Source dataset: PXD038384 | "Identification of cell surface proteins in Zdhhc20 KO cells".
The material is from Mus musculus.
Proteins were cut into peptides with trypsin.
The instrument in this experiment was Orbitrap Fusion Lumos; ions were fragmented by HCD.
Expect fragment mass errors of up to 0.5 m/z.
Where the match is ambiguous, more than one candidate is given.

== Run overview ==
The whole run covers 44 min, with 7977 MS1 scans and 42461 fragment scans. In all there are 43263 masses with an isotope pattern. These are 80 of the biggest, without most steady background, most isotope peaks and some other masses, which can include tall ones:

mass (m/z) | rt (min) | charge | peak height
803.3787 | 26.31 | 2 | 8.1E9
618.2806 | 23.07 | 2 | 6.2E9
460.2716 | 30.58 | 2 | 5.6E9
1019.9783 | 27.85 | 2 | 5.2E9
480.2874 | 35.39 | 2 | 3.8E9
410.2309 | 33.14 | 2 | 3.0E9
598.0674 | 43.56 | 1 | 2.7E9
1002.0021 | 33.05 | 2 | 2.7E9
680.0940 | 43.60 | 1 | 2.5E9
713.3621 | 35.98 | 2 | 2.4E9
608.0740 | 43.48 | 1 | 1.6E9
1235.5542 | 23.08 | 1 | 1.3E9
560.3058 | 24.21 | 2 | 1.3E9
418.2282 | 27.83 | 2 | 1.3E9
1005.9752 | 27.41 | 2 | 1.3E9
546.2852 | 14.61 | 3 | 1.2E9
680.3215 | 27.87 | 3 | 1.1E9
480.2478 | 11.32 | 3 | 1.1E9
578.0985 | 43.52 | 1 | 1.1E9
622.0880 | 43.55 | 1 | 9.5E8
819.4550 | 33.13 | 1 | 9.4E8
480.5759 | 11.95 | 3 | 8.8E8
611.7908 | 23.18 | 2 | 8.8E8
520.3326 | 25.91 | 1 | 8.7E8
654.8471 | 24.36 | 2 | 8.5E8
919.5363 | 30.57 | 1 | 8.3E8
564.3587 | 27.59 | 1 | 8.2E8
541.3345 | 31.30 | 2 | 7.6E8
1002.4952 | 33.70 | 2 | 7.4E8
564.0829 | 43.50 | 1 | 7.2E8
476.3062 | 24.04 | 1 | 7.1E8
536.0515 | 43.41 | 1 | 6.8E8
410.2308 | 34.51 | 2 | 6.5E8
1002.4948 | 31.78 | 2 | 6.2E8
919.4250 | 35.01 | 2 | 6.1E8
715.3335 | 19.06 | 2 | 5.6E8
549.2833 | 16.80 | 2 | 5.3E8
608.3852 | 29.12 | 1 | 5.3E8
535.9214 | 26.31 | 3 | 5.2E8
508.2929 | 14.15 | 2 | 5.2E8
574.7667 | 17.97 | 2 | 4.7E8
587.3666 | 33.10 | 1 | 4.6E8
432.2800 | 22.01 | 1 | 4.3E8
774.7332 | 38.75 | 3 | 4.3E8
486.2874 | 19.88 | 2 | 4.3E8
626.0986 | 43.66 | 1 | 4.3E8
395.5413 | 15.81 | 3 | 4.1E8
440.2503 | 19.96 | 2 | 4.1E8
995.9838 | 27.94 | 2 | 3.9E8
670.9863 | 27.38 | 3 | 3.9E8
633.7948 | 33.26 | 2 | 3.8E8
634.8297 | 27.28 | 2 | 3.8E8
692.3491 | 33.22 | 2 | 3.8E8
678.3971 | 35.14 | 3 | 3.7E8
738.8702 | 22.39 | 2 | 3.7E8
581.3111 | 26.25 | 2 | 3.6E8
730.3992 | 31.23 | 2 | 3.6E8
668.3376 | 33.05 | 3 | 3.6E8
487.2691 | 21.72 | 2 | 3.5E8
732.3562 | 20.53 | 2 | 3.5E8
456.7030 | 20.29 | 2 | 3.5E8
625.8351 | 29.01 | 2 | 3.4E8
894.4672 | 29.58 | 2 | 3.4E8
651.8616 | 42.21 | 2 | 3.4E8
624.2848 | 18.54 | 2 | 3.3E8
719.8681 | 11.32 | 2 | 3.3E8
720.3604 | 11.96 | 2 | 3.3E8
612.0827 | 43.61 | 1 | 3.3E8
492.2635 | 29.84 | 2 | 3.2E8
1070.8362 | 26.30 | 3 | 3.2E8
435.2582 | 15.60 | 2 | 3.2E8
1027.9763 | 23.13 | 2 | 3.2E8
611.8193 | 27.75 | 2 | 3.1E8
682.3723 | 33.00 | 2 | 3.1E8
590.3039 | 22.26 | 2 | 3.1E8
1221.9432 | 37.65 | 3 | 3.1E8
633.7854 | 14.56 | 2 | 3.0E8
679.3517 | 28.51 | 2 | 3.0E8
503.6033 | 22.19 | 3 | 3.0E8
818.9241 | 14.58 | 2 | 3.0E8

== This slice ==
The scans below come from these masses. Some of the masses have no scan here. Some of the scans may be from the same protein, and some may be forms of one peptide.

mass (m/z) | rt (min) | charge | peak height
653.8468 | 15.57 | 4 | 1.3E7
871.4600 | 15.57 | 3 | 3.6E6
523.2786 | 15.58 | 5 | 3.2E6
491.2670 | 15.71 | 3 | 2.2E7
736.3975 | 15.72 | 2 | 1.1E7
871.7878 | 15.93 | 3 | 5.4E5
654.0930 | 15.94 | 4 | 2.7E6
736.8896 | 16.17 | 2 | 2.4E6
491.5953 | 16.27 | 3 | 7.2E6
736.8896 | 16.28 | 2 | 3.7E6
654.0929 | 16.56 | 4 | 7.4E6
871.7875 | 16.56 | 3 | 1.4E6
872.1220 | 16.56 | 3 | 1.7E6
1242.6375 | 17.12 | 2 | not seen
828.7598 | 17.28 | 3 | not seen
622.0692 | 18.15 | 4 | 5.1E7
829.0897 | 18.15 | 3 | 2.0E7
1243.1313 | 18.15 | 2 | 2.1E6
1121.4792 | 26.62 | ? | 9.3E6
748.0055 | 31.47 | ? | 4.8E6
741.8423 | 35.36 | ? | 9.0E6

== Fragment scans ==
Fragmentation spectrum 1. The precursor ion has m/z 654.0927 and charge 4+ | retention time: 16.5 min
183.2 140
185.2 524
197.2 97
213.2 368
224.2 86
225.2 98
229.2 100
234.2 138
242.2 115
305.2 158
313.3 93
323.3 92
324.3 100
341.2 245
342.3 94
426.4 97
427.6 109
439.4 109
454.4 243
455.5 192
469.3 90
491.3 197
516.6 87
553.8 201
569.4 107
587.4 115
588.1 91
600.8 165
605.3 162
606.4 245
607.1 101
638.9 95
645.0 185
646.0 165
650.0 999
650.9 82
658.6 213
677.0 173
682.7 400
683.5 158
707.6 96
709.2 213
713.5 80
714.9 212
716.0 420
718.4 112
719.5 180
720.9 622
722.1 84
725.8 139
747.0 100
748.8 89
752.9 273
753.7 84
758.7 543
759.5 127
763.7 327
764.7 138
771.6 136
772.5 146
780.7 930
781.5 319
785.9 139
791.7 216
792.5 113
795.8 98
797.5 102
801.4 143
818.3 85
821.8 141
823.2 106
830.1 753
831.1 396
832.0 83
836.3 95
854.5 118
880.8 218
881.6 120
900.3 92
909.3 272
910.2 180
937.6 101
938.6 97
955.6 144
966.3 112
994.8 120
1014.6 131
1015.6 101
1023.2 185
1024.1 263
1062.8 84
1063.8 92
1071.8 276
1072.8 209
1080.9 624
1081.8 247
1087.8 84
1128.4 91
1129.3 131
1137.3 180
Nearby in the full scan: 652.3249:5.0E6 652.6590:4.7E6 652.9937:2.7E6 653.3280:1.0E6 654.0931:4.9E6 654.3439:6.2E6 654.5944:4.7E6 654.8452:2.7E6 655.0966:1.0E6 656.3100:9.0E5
Assigned peaks: y2 (234.2), y3 (305.2), y5 (491.3), y6 (605.3), y7 (718.4), y12 2+ (658.6), y13 2+ (716.0), y14 2+ (780.7), y15 2+ (830.1), y16 2+ (880.8), y17 2+ (909.3), y18 2+ (966.3), y19 2+ (994.8), y20 2+ (1023.2), y20 3+ (682.7), y21 2+ (1080.9), y21 3+ (720.9), y22 2+ (1137.3), y22 3+ (758.7), b2 (242.2), b3 (341.2), b4 (454.4), b5 (569.4), b8 (797.5), b9 (854.5), b10 (955.6), b2-H2O (224.2), b2-NH3 (225.2), b3-H2O (323.3)
Peptide candidates: {"KLVIN(+0.98)GGNGTVEDRKPSELNGEASK": 0.75, "KLVINGGN(+0.98)GTVEDRKPSELNGEASK": 0.20}
The site of the modification is ambiguous.
Source protein: CD44 antigen (Cd44, P15379)

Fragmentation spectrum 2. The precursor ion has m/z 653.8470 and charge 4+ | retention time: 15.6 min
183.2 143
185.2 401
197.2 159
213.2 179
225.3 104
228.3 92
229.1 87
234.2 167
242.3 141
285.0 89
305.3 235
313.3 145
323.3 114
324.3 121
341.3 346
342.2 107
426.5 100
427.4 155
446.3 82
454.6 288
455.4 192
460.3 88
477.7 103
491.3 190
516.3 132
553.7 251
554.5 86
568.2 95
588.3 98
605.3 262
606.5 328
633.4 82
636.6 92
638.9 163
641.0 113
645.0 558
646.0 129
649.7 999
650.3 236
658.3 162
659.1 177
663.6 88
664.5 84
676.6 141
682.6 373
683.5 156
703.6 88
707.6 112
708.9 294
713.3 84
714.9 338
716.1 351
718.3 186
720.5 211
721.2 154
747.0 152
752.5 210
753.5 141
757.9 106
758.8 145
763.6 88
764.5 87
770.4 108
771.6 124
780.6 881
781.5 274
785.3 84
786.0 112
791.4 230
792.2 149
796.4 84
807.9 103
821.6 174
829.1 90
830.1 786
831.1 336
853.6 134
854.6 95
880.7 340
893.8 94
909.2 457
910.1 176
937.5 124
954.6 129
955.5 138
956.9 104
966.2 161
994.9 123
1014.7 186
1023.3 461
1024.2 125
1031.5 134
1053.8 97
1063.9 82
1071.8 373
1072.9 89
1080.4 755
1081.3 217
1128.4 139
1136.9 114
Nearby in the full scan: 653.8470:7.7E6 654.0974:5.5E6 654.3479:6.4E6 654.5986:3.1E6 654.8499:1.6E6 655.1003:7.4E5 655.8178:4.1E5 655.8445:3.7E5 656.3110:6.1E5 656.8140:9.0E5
Assigned peaks: y2 (234.2), y3 (305.3), y5 (491.3), y6 (605.3), y7 (718.3), y10 (1031.5), y13 2+ (716.1), y14 2+ (780.6), y15 2+ (830.1), y16 2+ (880.7), y17 2+ (909.2), y17 3+ (606.5), y18 2+ (966.2), y20 2+ (1023.3), y21 2+ (1080.4), b2 (242.3), b3 (341.3), b5 2+ (285.0), b9 (853.6), b9 2+ (427.4), b10 (954.6), b2-NH3 (225.3), b3-H2O (323.3), b3-NH3 (324.3), b10-NH3 (937.5), a4 (426.5), a3 or b6 2+ (313.3), y20 3+ or b7 (682.6), b9 M+1 (854.6)
Peptide candidates: {"KLVINGGNGTVEDRKPSELNGEASK": 0.99}
Source protein: CD44 antigen (Cd44, P15379)

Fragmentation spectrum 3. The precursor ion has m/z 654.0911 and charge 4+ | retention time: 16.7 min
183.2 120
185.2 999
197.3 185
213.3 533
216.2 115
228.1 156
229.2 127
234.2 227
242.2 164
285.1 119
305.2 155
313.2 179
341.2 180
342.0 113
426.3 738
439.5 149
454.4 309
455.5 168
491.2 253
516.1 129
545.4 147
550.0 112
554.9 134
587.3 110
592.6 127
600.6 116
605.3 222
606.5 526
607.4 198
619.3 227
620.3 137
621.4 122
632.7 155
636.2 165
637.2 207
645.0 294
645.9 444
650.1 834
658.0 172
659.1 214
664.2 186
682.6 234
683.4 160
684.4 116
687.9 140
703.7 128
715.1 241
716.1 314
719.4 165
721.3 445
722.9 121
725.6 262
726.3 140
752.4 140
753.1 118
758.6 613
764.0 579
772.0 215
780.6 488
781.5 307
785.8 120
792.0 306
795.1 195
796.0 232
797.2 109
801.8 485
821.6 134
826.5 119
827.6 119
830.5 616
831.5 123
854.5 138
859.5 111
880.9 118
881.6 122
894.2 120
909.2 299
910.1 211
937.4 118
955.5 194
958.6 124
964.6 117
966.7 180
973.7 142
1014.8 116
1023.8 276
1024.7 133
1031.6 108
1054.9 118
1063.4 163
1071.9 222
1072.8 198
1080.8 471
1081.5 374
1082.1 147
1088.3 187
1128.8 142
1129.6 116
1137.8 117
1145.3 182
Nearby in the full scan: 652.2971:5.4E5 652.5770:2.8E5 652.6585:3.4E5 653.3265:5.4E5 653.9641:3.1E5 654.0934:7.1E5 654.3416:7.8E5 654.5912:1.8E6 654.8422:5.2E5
Compared with scan 2, the neutral mass is about 0.98 Da heavier. The peaks in common include that scan's y6, y10, y13 2+, y14 2+, y17 2+, y17 3+, y18 2+ and y21 2+.
Assigned peaks: y2 (234.2), y3 (305.2), y5 (491.2), y6 (605.3), y10 (1031.6), y13 2+ (716.1), y14 2+ (780.6), y17 2+ (909.2), y17 3+ (606.5), y18 2+ (966.7), y20 2+ (1023.8), y21 2+ (1080.8), y22 3+ (758.6), b2 (242.2), b3 (341.2), b4 (454.4), b9 (854.5), b10 (955.5), b12 2+ (592.6), b15 2+ (792.0), a3 or b6 2+ (313.2)
Peptide candidates: {"KLVINGGN(+0.98)GTVEDRKPSELNGEASK": 0.70, "KLVIN(+0.98)GGNGTVEDRKPSELNGEASK": 0.20}
The site of the modification is ambiguous.
Source protein: CD44 antigen (Cd44, P15379)

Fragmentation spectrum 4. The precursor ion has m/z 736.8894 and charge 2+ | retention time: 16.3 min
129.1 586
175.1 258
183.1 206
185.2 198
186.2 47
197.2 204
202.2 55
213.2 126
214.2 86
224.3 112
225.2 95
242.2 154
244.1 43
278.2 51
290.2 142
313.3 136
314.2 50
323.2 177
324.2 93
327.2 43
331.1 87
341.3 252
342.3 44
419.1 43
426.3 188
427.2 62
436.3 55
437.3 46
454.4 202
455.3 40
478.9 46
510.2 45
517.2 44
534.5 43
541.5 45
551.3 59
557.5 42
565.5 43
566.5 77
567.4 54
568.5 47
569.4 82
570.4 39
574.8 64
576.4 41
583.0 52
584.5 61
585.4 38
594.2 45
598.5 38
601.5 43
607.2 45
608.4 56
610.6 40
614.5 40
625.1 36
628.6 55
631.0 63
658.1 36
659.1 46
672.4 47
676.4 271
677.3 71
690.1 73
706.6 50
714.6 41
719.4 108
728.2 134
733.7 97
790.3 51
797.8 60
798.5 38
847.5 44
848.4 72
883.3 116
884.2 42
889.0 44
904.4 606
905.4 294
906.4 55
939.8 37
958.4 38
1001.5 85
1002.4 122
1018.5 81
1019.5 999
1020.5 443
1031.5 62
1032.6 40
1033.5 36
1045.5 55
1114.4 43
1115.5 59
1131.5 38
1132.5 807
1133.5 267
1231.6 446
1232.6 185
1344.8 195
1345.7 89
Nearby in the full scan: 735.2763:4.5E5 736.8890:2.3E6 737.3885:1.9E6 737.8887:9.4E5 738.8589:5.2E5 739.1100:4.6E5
Assigned peaks: y1 (175.1), y2 (290.2), y3 (419.1), y6 (676.4), y8 (847.5), y9 (904.4), y10 (1019.5), y10 2+ (510.2), y11 (1132.5), y12 (1231.6), y13 (1344.8), b2 (242.2), b3 (341.3), b4 (454.4), b5 (569.4), y10-H2O (1001.5), y10-NH3 (1002.4), y11-NH3 (1115.5), b2-H2O (224.3), b3-H2O (323.2), b4-H2O (436.3), b5-H2O (551.3), b6-H2O (608.4), a3 (313.3), a4 (426.3), a6 (598.5), p-H2O 2+ (728.2), b4 M+1 (455.3), b5 M+1 (570.4), y6 M+1 (677.3), y9 M+1 (905.4), y10 M+1 (1020.5), y11 M+1 (1133.5), y12 M+1 (1232.6), y13 M+1 (1345.7)
Peptide candidates: {"KLVIN(+0.98)GGNGTVEDR": 0.50, "KLVINGGN(+0.98)GTVEDR": 0.40}
The site of the modification is ambiguous.
Source protein: CD44 antigen (Cd44, P15379)

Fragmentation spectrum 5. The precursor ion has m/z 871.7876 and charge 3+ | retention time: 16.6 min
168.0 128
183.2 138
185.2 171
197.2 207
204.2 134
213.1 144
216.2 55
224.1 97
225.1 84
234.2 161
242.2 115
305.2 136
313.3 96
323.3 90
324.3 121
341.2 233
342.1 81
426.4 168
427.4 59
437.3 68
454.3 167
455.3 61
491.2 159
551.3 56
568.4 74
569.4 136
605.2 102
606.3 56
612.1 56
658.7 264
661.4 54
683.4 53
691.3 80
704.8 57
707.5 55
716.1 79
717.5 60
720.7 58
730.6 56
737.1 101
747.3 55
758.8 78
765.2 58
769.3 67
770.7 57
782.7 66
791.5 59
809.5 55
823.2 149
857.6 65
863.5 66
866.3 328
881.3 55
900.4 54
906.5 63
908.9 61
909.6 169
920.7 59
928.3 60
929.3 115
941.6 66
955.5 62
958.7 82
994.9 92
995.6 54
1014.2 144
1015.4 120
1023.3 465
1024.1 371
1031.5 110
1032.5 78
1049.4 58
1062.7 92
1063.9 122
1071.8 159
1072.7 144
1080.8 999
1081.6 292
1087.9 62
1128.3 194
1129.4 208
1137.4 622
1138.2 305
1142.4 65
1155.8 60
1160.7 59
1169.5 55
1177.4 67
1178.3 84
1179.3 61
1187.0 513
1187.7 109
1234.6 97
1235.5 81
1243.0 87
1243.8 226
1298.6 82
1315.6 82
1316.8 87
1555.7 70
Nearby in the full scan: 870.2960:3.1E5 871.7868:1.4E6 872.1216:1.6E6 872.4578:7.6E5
Compared with scan 2, this peptide measures about 0.98 Da heavier. Shared peaks include that scan's b2, b3, y2, y3, y5, y17 2+, y20 2+ and y21 2+.
Assigned peaks: y2 (234.2), y3 (305.2), y5 (491.2), y11 (1160.7), y12 (1316.8), y12 2+ (658.7), y17 2+ (909.6), y19 2+ (994.9), y20 2+ (1023.3), y21 2+ (1080.8), y22 2+ (1137.4), y23 2+ (1187.0), y24 2+ (1243.0), b2 (242.2), b3 (341.2), b4 (454.3), b5 (568.4), y2-H2O (216.2), b2-H2O (224.1), b3-H2O (323.3), b3-NH3 (324.3), b4-NH3 (437.3), b5-NH3 (551.3), a4 (426.4), a3 or b6 2+ (313.3), b24 3+ or y24-H2O 3+ (823.2), b4 M+1 (455.3)
Peptide candidates: {"KLVINGGNGTVEDRKPSELN(+0.98)GEASK": 0.70, "KLVIN(+0.98)GGNGTVEDRKPSELNGEASK": 0.15, "KLVINGGN(+0.98)GTVEDRKPSELNGEASK": 0.05}
The site of the modification is ambiguous.
Source protein: CD44 antigen (Cd44, P15379)

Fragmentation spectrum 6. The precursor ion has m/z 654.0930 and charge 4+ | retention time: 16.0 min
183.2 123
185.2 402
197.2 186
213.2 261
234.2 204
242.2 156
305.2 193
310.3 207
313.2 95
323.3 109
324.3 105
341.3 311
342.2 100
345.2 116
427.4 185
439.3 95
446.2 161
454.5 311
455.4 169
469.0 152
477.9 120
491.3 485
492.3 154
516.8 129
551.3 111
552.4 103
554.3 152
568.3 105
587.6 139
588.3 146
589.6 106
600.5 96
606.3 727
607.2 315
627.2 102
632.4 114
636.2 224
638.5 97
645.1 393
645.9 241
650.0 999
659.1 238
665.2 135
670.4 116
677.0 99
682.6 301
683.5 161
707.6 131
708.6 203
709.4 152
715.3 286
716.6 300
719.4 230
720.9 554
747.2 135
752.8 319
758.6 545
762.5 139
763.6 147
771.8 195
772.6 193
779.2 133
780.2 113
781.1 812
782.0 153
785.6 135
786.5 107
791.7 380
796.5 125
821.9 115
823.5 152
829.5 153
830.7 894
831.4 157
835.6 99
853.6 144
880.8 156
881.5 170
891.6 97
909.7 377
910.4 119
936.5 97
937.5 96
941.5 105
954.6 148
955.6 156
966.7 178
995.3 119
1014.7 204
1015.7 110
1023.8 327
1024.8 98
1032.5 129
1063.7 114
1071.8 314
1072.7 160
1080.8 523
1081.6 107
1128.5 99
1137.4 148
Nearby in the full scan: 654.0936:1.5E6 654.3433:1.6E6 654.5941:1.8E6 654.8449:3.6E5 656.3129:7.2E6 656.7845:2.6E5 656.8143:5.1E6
Relative to scan 2, this peptide measures about 0.98 Da heavier. The peaks in common include that scan's b9 2+, b10, y2, y3, y5, y14 2+, y18 2+ and y21 2+.
Assigned peaks: y2 (234.2), y3 (305.2), y5 (491.3), y6 (606.3), y7 (719.4), y10 (1032.5), y12 2+ (659.1), y13 2+ (716.6), y14 2+ (781.1), y15 2+ (830.7), y17 2+ (909.7), y18 2+ (966.7), y19 2+ (995.3), y20 2+ (1023.8), y21 2+ (1080.8), y21 3+ (720.9), y22 3+ (758.6), b2 (242.2), b3 (341.3), b4 (454.5), b5 (568.3), b8 (796.5), b9 (853.6), b9 2+ (427.4), b10 (954.6), y6-H2O (588.3), b3-H2O (323.3), b10-H2O (936.5), b10 2+ or y13 3+ (477.9), b15 2+ or y23 3+ (791.7), y5 M+1 (492.3), y6 M+1 (607.2)
Peptide candidates: {"KLVINGGNGTVEDRKPSELN(+0.98)GEASK": 0.98}
Source protein: CD44 antigen (Cd44, P15379)

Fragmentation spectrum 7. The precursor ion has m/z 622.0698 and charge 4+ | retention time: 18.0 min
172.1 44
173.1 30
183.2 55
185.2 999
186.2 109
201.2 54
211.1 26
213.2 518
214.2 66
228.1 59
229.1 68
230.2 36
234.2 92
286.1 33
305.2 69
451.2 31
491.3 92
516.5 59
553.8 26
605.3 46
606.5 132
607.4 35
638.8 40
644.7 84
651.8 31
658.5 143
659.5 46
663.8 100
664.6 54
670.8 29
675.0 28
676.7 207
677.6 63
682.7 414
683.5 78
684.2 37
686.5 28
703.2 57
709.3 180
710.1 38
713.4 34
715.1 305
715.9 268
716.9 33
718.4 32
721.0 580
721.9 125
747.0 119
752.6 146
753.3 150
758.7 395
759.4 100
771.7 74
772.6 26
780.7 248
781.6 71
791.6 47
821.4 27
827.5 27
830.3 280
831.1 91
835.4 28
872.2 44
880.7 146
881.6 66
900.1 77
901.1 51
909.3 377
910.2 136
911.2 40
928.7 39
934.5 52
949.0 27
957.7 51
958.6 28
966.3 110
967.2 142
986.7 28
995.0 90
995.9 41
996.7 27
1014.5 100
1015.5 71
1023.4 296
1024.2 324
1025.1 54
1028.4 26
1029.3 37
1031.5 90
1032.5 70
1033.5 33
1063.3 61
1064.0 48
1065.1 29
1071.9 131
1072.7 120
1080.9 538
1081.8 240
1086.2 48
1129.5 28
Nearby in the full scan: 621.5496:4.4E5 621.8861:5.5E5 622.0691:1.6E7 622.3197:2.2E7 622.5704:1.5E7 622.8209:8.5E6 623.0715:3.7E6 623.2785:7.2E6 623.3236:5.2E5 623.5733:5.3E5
Relative to scan 6, the neutral mass is about 128.09 Da lighter. The peaks in common include that scan's y5, y17 2+, y18 2+, y19 2+, y20 2+, y21 2+, y21 3+ and y22 3+. Shifted by that mass: scan 6's b3 to 213.2 (b2 here).
Assigned peaks: y2 (234.2), y3 (305.2), y5 (491.3), y6 (605.3), y7 (718.4), y9 (934.5), y10 (1031.5), y12 2+ (658.5), y16 2+ (880.7), y17 2+ (909.3), y17 3+ (606.5), y18 2+ (966.3), y18 3+ (644.7), y19 2+ (995.0), y20 2+ (1023.4), y20 3+ (682.7), y21 2+ (1080.9), y21 3+ (721.0), y22 3+ (758.7), b2 (213.2), b9 (827.5), b8-NH3 (709.3), a2 (185.2), b13 2+ or y19 3+ (663.8), y14 2+ or b23 3+ (780.7), y15 2+ or y8-NH3 (830.3), y10-NH3 or y20-H2O 2+ (1014.5), b8-NH3 M+1 (710.1), y10 M+1 (1032.5)
Peptide candidates: {"LVINGGN(+0.98)GTVEDRKPSELNGEASK": 0.80, "LVIN(+0.98)GGNGTVEDRKPSELNGEASK": 0.10}
The site of the modification is ambiguous.
Source protein: CD44 antigen (Cd44, P15379)

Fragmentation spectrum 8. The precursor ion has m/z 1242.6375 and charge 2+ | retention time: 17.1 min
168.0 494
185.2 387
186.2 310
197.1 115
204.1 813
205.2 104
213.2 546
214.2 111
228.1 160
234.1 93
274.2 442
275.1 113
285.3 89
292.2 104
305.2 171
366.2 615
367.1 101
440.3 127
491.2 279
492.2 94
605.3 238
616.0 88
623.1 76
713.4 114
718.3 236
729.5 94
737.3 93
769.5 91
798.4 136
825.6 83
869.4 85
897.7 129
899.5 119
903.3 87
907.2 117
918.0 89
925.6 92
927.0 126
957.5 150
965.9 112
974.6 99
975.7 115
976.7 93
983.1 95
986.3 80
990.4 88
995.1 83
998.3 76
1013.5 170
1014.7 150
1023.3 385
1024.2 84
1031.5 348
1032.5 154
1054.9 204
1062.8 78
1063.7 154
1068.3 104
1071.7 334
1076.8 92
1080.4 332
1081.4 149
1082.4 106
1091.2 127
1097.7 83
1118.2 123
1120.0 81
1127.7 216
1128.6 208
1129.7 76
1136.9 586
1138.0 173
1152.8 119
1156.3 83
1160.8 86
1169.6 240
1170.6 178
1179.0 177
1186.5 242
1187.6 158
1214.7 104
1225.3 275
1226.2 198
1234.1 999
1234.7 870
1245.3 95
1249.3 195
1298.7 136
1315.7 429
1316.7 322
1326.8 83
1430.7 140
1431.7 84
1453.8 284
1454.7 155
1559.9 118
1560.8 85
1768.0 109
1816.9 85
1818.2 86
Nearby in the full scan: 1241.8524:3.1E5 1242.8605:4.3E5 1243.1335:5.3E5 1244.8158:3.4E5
Against scan 2, the neutral mass is about 128.10 Da lighter. The peaks in common include scan 2's y3, y5, y6, y7, y10, y18 2+, y20 2+ and y21 2+. Moved by the same mass: that scan's b3 to 213.2 (b2 here).
Assigned peaks: y2 (234.1), y3 (305.2), y5 (491.2), y6 (605.3), y7 (718.3), y10 (1031.5), y12 (1315.7), y13 (1430.7), y14 (1559.9), y17 (1816.9), y18 2+ (965.9), y20 2+ (1023.3), y21 2+ (1080.4), y22 2+ (1136.9), b2 (213.2), b4 (440.3), b10 (925.6), b12 (1169.6), b14 (1453.8), y10-H2O (1013.5), y12-NH3 (1298.7), a2 (185.2), a9 (798.4), y5 M+1 (492.2), y10 M+1 (1032.5), b12 M+1 (1170.6), y12 M+1 (1316.7), y13 M+1 (1431.7), b14 M+1 (1454.7), y14 M+1 (1560.8)
Peptide candidates: {"LVINGGNGTVEDRKPSELNGEASK": 0.95}
Source protein: CD44 antigen (Cd44, P15379)

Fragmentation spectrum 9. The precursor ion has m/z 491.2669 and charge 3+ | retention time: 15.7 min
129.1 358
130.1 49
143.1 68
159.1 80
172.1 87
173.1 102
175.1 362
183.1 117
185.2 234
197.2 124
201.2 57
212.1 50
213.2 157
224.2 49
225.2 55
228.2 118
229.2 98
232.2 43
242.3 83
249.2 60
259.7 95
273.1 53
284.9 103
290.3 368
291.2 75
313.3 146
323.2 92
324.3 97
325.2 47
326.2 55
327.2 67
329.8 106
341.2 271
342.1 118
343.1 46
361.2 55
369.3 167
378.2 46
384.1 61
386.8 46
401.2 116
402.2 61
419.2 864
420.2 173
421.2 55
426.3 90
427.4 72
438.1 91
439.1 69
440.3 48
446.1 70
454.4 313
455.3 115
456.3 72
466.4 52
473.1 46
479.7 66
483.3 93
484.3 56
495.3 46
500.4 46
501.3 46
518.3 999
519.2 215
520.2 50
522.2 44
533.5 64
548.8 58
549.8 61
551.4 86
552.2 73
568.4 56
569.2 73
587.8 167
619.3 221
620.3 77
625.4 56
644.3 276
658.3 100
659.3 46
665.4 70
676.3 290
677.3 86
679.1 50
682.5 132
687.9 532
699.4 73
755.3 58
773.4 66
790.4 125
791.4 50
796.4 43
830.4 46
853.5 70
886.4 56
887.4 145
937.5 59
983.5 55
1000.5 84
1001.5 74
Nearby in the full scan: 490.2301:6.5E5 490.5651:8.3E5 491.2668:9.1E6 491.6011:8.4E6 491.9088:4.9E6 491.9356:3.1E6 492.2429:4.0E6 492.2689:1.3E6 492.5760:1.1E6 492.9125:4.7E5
Relative to scan 2, the neutral mass is about 1140.58 Da lighter. Shared peaks include that scan's b2, b3, b5 2+ and b9. Shifted by that mass, divided by the ion's charge: that scan's y15 2+ to 259.7 (y4 2+ here).
Assigned peaks: y1 (175.1), y2 (290.3), y3 (419.2), y4 (518.3), y4 2+ (259.7), y5 (619.3), y6 (676.3), y7 (790.4), b2 (242.3), b3 (341.2), b4 (454.4), b5 (568.4), b5 2+ (284.9), b6 (625.4), b7 (682.5), b8 (796.4), b9 (853.5), y2-NH3 (273.1), y3-H2O (401.2), y9-NH3 (887.4), y10-H2O (1000.5), b2-H2O (224.2), b2-NH3 (225.2), b3-H2O (323.2), b3-NH3 (324.3), b5-NH3 (551.4), a4 (426.3), a3 or b6 2+ (313.3), y3 M+1 (420.2), b4 M+1 (455.3), y4 M+1 (519.2), y5 M+1 (620.3), y6 M+1 (677.3), y7 M+1 (791.4)
Peptide candidates: {"KLVINGGNGTVEDR": 0.99}
Source protein: CD44 antigen (Cd44, P15379)

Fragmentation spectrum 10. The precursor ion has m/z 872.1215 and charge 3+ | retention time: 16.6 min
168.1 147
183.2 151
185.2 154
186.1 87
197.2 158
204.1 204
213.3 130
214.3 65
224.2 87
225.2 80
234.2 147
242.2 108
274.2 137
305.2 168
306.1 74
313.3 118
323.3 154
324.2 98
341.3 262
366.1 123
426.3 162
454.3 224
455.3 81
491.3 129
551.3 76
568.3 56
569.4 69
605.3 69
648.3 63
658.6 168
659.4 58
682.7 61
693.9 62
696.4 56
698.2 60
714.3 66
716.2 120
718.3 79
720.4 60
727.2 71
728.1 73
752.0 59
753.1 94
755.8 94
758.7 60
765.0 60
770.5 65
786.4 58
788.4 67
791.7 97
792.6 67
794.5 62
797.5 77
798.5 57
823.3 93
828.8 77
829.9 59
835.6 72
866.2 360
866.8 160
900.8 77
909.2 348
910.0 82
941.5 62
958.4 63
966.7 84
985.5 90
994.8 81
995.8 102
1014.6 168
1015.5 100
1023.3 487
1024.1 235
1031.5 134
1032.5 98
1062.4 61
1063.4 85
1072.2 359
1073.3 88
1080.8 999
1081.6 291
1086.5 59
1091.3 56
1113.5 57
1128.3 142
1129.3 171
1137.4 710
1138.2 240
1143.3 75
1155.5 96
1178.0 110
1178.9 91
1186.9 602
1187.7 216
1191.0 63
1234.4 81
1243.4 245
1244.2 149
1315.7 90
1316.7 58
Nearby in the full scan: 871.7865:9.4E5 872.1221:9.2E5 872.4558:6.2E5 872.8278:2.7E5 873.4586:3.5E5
Assigned peaks: y2 (234.2), y3 (305.2), y5 (491.3), y6 (605.3), y7 (718.3), y10 (1031.5), y12 (1315.7), y12 2+ (658.6), y13 2+ (716.2), y17 2+ (909.2), y18 2+ (966.7), y20 2+ (1023.3), y21 2+ (1080.8), y22 2+ (1137.4), y23 2+ (1186.9), y24 2+ (1243.4), b2 (242.2), b3 (341.3), b4 (454.3), b5 (568.3), b8 (797.5), b14 2+ (728.1), b22 2+ (1155.5), b2-H2O (224.2), b3-H2O (323.3), b5-NH3 (551.3), a4 (426.3), a3 or b6 2+ (313.3), y23 3+ or b15 2+ (791.7), b24 3+ or y24-H2O 3+ (823.3), b24 2+ or y24-H2O 2+ (1234.4), p-H2O 3+ (866.2), b4 M+1 (455.3), y10 M+1 (1032.5), y12 M+1 (1316.7)
Peptide candidates: {"KLVINGGN(+0.98)GTVEDRKPSELNGEASK at M+1": 0.75, "KLVIN(+0.98)GGNGTVEDRKPSELNGEASK at M+1": 0.10}
Source protein: CD44 antigen (Cd44, P15379)

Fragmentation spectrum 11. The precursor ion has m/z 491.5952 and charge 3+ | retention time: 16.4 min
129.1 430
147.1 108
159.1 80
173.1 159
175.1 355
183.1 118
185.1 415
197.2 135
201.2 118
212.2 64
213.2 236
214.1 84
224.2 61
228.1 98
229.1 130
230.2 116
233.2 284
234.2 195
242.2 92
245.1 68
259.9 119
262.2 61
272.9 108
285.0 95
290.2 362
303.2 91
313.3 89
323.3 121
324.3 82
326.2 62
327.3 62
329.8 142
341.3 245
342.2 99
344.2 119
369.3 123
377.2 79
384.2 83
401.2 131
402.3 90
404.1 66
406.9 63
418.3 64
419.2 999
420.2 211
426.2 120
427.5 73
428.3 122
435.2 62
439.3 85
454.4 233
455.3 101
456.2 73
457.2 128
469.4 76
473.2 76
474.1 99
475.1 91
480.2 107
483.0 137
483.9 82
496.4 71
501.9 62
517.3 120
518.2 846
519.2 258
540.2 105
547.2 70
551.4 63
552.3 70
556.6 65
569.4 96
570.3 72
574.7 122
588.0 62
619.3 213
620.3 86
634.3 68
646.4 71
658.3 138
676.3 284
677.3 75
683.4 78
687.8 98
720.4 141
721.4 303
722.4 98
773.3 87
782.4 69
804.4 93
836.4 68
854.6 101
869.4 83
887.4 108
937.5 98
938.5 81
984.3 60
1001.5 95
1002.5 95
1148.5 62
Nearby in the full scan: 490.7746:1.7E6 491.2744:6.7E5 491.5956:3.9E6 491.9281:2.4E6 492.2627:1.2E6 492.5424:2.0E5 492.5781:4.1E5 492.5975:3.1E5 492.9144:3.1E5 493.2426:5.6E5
Relative to scan 9, this peptide measures about 0.98 Da heavier. The peaks in common include that scan's b4, y1, y2, y3, y4, y4 2+, y5 and y6.
Assigned peaks: y1 (175.1), y2 (290.2), y3 (419.2), y4 (518.2), y4 2+ (259.9), y5 (619.3), y6 (676.3), b2 (242.2), b3 (341.3), b4 (454.4), b5 (569.4), b7 (683.4), b9 (854.6), y3-H2O (401.2), y6-H2O (658.3), y7-NH3 (773.3), y9-NH3 (887.4), b2-H2O (224.2), b5-H2O (551.4), b5-NH3 (552.3), b9-H2O (836.4), b10-H2O (937.5), b10-H2O 2+ (469.4), a3 (313.3), y3 M+1 (420.2), y4 M+1 (519.2), y5 M+1 (620.3), y6 M+1 (677.3)
Peptide candidates: {"KLVIN(+0.98)GGNGTVEDR": 0.95}
Source protein: CD44 antigen (Cd44, P15379)

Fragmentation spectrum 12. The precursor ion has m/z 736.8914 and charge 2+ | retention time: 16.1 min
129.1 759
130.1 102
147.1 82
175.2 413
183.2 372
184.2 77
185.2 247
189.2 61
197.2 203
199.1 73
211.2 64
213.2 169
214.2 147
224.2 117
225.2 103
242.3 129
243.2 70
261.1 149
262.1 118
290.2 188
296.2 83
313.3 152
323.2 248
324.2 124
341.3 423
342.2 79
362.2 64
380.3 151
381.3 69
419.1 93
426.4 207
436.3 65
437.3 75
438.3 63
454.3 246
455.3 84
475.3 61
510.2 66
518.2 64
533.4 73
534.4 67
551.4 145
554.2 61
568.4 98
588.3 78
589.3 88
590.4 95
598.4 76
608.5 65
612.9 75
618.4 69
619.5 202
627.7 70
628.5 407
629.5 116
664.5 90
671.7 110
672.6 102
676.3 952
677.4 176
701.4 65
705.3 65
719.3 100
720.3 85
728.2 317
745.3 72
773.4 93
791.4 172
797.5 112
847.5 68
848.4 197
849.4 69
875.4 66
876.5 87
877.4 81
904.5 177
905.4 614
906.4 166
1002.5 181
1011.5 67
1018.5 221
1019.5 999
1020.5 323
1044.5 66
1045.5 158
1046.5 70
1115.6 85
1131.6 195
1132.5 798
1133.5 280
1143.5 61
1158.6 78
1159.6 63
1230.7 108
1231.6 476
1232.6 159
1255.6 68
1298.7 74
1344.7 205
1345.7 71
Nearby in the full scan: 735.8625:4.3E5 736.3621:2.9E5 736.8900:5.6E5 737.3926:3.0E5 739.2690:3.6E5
The same neutral mass as scan 11, in a different charge state and at about the same time. A modification may sit on another residue here, which would move the fragments between the two sites. Shared peaks include that scan's b3, b4, y1, y2, y3, y4, y5 and y6.
Assigned peaks: y1 (175.2), y2 (290.2), y3 (419.1), y4 (518.2), y5 (619.5), y6 (676.3), y7 (791.4), y8 (848.4), y9 (905.4), y10 (1019.5), y10 2+ (510.2), y11 (1132.5), y12 (1231.6), y13 (1344.7), b2 (242.3), b3 (341.3), b4 (454.3), b5 (568.4), b8 (797.5), b13 (1298.7), y7-H2O (773.4), y11-NH3 (1115.6), b2-H2O (224.2), b3-H2O (323.2), b4-H2O (436.3), b4-NH3 (437.3), b5-NH3 (551.4), b6-NH3 (608.5), a3 (313.3), a4 (426.4), p-H2O 2+ (728.2), b4 M+1 (455.3), y6 M+1 (677.4), y8 M+1 (849.4), y9 M+1 (906.4), y10 M+1 (1020.5), y11 M+1 (1133.5), y12 M+1 (1232.6), y13 M+1 (1345.7)
Peptide candidates: {"KLVINGGN(+0.98)GTVEDR": 0.98}
Source protein: CD44 antigen (Cd44, P15379)

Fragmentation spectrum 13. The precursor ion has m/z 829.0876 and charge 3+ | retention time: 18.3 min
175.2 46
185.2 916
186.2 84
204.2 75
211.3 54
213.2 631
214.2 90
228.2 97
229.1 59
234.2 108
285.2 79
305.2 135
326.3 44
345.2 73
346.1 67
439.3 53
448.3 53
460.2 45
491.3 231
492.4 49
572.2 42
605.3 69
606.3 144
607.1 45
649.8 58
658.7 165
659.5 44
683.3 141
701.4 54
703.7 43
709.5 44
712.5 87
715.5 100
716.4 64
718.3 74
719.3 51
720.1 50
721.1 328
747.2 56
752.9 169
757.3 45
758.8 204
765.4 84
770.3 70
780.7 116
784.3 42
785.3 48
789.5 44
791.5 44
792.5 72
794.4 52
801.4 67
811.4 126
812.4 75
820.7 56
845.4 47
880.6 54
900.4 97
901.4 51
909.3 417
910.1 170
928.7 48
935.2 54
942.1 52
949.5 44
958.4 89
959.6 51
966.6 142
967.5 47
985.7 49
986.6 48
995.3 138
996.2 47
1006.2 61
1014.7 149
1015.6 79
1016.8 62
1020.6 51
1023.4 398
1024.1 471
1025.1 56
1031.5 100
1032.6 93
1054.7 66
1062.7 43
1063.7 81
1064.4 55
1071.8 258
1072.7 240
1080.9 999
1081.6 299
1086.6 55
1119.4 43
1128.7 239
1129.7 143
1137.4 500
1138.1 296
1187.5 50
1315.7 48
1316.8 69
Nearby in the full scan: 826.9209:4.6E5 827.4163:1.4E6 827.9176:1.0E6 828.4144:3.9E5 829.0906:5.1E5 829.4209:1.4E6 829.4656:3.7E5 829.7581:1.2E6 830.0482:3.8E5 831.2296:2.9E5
Relative to scan 8, the neutral mass is about 0.98 Da heavier. Shared peaks include scan 8's b2, y2, y3, y5, y20 2+, y21 2+ and y22 2+.
Assigned peaks: y2 (234.2), y3 (305.2), y5 (491.3), y6 (606.3), y12 (1316.8), y12 2+ (658.7), y17 2+ (909.3), y18 2+ (966.6), y19 2+ (995.3), y20 2+ (1023.4), y21 2+ (1080.9), y21 3+ (721.1), y22 2+ (1137.4), b2 (213.2), b3 (326.3), b11 (1054.7), y7-H2O (701.4), a2 (185.2), b23 3+ or y14 2+ (780.7), y5 M+1 (492.4)
Peptide candidates: {"LVINGGNGTVEDRKPSELN(+0.98)GEASK": 0.90}
Source protein: CD44 antigen (Cd44, P15379)

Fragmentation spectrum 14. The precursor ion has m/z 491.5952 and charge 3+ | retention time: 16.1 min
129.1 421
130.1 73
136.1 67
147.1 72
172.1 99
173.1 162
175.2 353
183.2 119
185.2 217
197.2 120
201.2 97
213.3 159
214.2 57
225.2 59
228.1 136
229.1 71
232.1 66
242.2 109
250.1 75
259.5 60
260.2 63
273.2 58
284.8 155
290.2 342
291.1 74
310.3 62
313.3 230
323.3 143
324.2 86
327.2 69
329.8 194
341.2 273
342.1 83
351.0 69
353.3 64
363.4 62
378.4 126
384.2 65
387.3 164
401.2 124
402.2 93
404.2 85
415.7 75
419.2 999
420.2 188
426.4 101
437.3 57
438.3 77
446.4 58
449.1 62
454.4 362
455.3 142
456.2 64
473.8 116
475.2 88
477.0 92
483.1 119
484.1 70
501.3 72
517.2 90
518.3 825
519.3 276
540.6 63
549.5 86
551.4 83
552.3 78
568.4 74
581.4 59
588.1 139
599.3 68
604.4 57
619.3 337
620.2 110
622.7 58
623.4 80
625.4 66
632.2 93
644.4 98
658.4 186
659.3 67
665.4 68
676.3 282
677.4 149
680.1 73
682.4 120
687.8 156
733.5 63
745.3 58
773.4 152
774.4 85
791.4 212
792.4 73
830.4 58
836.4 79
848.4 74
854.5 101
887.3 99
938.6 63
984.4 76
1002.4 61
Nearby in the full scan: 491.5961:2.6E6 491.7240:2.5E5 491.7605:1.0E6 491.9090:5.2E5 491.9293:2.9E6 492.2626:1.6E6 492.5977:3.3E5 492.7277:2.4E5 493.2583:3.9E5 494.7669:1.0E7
The same precursor as scan 11 and at about the same time. A modification may sit on another residue here, which would move the fragments between the two sites. The peaks in common include scan 11's b4, b9, y1, y2, y3, y4, y5 and y6.
Assigned peaks: y1 (175.2), y2 (290.2), y3 (419.2), y4 (518.3), y5 (619.3), y6 (676.3), y7 (791.4), y8 (848.4), b2 (242.2), b3 (341.2), b4 (454.4), b5 (568.4), b5 2+ (284.8), b6 (625.4), b7 (682.4), b9 (854.5), y2-NH3 (273.2), y3-H2O (401.2), y6-H2O (658.4), y8-H2O (830.4), b2-NH3 (225.2), b3-H2O (323.3), b4-NH3 (437.3), b5-NH3 (551.4), b10-NH3 (938.6), a4 (426.4), a3 or b6 2+ (313.3), y3 M+1 (420.2), b4 M+1 (455.3), y4 M+1 (519.3), y5 M+1 (620.2), y6 M+1 (677.4), y7 M+1 (792.4)
Peptide candidates: {"KLVINGGN(+0.98)GTVEDR": 0.98}
Source protein: CD44 antigen (Cd44, P15379)

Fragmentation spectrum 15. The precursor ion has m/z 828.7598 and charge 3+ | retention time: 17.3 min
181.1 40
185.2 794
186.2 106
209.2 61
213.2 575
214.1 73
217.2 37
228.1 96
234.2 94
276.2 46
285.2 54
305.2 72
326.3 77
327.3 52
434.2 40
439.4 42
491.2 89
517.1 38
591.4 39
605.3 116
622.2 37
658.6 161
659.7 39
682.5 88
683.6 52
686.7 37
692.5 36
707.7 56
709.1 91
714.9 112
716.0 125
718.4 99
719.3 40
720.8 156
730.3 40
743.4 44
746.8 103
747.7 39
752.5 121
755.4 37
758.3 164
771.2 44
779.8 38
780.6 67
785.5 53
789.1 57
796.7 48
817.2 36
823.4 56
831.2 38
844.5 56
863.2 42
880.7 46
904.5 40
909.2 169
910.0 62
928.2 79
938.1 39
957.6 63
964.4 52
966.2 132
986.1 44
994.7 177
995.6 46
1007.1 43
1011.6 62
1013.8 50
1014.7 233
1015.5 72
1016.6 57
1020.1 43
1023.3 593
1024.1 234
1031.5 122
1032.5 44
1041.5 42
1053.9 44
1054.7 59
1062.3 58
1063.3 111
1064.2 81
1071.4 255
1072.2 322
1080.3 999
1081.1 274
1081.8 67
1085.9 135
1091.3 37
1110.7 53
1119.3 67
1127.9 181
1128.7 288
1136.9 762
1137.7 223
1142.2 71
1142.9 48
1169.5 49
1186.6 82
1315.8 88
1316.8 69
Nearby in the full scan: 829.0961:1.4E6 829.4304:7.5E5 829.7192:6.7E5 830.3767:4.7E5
The same neutral mass as scan 8, in a different charge state and at about the same time. The peaks in common include that scan's y6, y7, y10, y12, y18 2+, y20 2+, y21 2+ and y22 2+.
Assigned peaks: y2 (234.2), y3 (305.2), y4 (434.2), y5 (491.2), y6 (605.3), y7 (718.4), y10 (1031.5), y12 (1315.8), y12 2+ (658.6), y13 2+ (716.0), y17 2+ (909.2), y18 2+ (966.2), y19 2+ (994.7), y20 2+ (1023.3), y20 3+ (682.5), y21 2+ (1080.3), y22 2+ (1136.9), y22 3+ (758.3), b2 (213.2), b3 (326.3), b11 (1054.7), a2 (185.2), y7 M+1 (719.3), y10 M+1 (1032.5), y12 M+1 (1316.8)
Peptide candidates: {"LVINGGNGTVEDRKPSELNGEASK": 0.99}
Source protein: CD44 antigen (Cd44, P15379)

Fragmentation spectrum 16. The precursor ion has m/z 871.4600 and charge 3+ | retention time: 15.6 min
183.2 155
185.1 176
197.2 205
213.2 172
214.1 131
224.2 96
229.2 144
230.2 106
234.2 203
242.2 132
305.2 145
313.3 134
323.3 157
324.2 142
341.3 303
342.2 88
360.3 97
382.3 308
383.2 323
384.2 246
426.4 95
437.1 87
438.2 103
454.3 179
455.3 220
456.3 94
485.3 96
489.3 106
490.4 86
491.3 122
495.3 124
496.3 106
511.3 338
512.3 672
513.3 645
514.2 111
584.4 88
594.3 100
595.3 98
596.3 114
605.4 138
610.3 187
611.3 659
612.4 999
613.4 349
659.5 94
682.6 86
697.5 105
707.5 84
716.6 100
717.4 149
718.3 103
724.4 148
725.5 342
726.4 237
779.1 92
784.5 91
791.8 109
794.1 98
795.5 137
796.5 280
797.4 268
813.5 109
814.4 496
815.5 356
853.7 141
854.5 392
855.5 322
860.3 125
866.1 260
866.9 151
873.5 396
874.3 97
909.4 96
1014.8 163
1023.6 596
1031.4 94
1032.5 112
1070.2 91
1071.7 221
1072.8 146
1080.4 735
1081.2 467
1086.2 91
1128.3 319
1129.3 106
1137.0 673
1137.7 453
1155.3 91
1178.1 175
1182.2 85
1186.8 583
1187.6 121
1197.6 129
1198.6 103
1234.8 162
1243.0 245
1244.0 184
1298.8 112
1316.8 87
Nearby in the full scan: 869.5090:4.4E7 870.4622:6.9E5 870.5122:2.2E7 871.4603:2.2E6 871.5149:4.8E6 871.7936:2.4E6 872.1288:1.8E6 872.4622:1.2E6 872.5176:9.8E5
The same neutral mass as scan 2, in a different charge state and at about the same time. Recurring here: scan 2's b3, b9, y2, y3, y5, y6, y10 and y21 2+.
Assigned peaks: y2 (234.2), y3 (305.2), y5 (491.3), y6 (605.4), y10 (1031.4), y21 2+ (1080.4), y22 2+ (1137.0), y24 2+ (1243.0), b2 (242.2), b3 (341.3), b4 (454.3), b8 (796.5), b9 (853.7), b2-H2O (224.2), b3-H2O (323.3), a3 or b6 2+ (313.3), b7 or y20 3+ (682.6)
Peptide candidates: {"KLVINGGNGTVEDRKPSELNGEASK": 0.99}
Source protein: CD44 antigen (Cd44, P15379)

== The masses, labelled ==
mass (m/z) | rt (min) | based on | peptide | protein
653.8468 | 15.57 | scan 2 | KLVINGGNGTVEDRKPSELNGEASK | Cd44
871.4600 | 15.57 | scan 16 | KLVINGGNGTVEDRKPSELNGEASK | Cd44
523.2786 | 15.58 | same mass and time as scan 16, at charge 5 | KLVINGGNGTVEDRKPSELNGEASK | Cd44
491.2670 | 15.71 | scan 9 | KLVINGGNGTVEDR | Cd44
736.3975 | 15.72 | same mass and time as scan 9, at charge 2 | KLVINGGNGTVEDR | Cd44
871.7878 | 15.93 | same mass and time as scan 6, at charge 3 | KLVINGGNGTVEDRKPSELN(+0.98)GEASK | Cd44
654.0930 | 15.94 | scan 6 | KLVINGGNGTVEDRKPSELN(+0.98)GEASK | Cd44
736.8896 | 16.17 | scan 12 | KLVINGGN(+0.98)GTVEDR | Cd44
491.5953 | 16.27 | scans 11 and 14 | KLVINGGN(+0.98)GTVEDR | Cd44
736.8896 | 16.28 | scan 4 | KLVIN(+0.98)GGNGTVEDR (site uncertain) | Cd44
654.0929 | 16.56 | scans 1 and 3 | KLVIN(+0.98)GGNGTVEDRKPSELNGEASK (site uncertain) | Cd44
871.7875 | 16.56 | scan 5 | KLVINGGNGTVEDRKPSELN(+0.98)GEASK (site uncertain) | Cd44
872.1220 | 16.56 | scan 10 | KLVINGGN(+0.98)GTVEDRKPSELNGEASK at M+1 (uncertain) | Cd44
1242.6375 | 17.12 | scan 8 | LVINGGNGTVEDRKPSELNGEASK | Cd44
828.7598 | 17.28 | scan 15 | LVINGGNGTVEDRKPSELNGEASK | Cd44
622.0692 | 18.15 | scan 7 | LVINGGN(+0.98)GTVEDRKPSELNGEASK (site uncertain) | Cd44
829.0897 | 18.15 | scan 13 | LVINGGNGTVEDRKPSELN(+0.98)GEASK | Cd44
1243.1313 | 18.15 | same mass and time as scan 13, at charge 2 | LVINGGNGTVEDRKPSELN(+0.98)GEASK | Cd44
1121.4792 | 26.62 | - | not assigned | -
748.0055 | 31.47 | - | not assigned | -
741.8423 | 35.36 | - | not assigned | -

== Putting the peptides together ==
- Scans 1, 2, 3, 4, 5, 6, 7, 8, 9, 10, 11, 12, 13, 14, 15 and 16: 3 peptides of CD44 antigen (Cd44, P15379). These scans cover residues 717-741 of its 778 residues.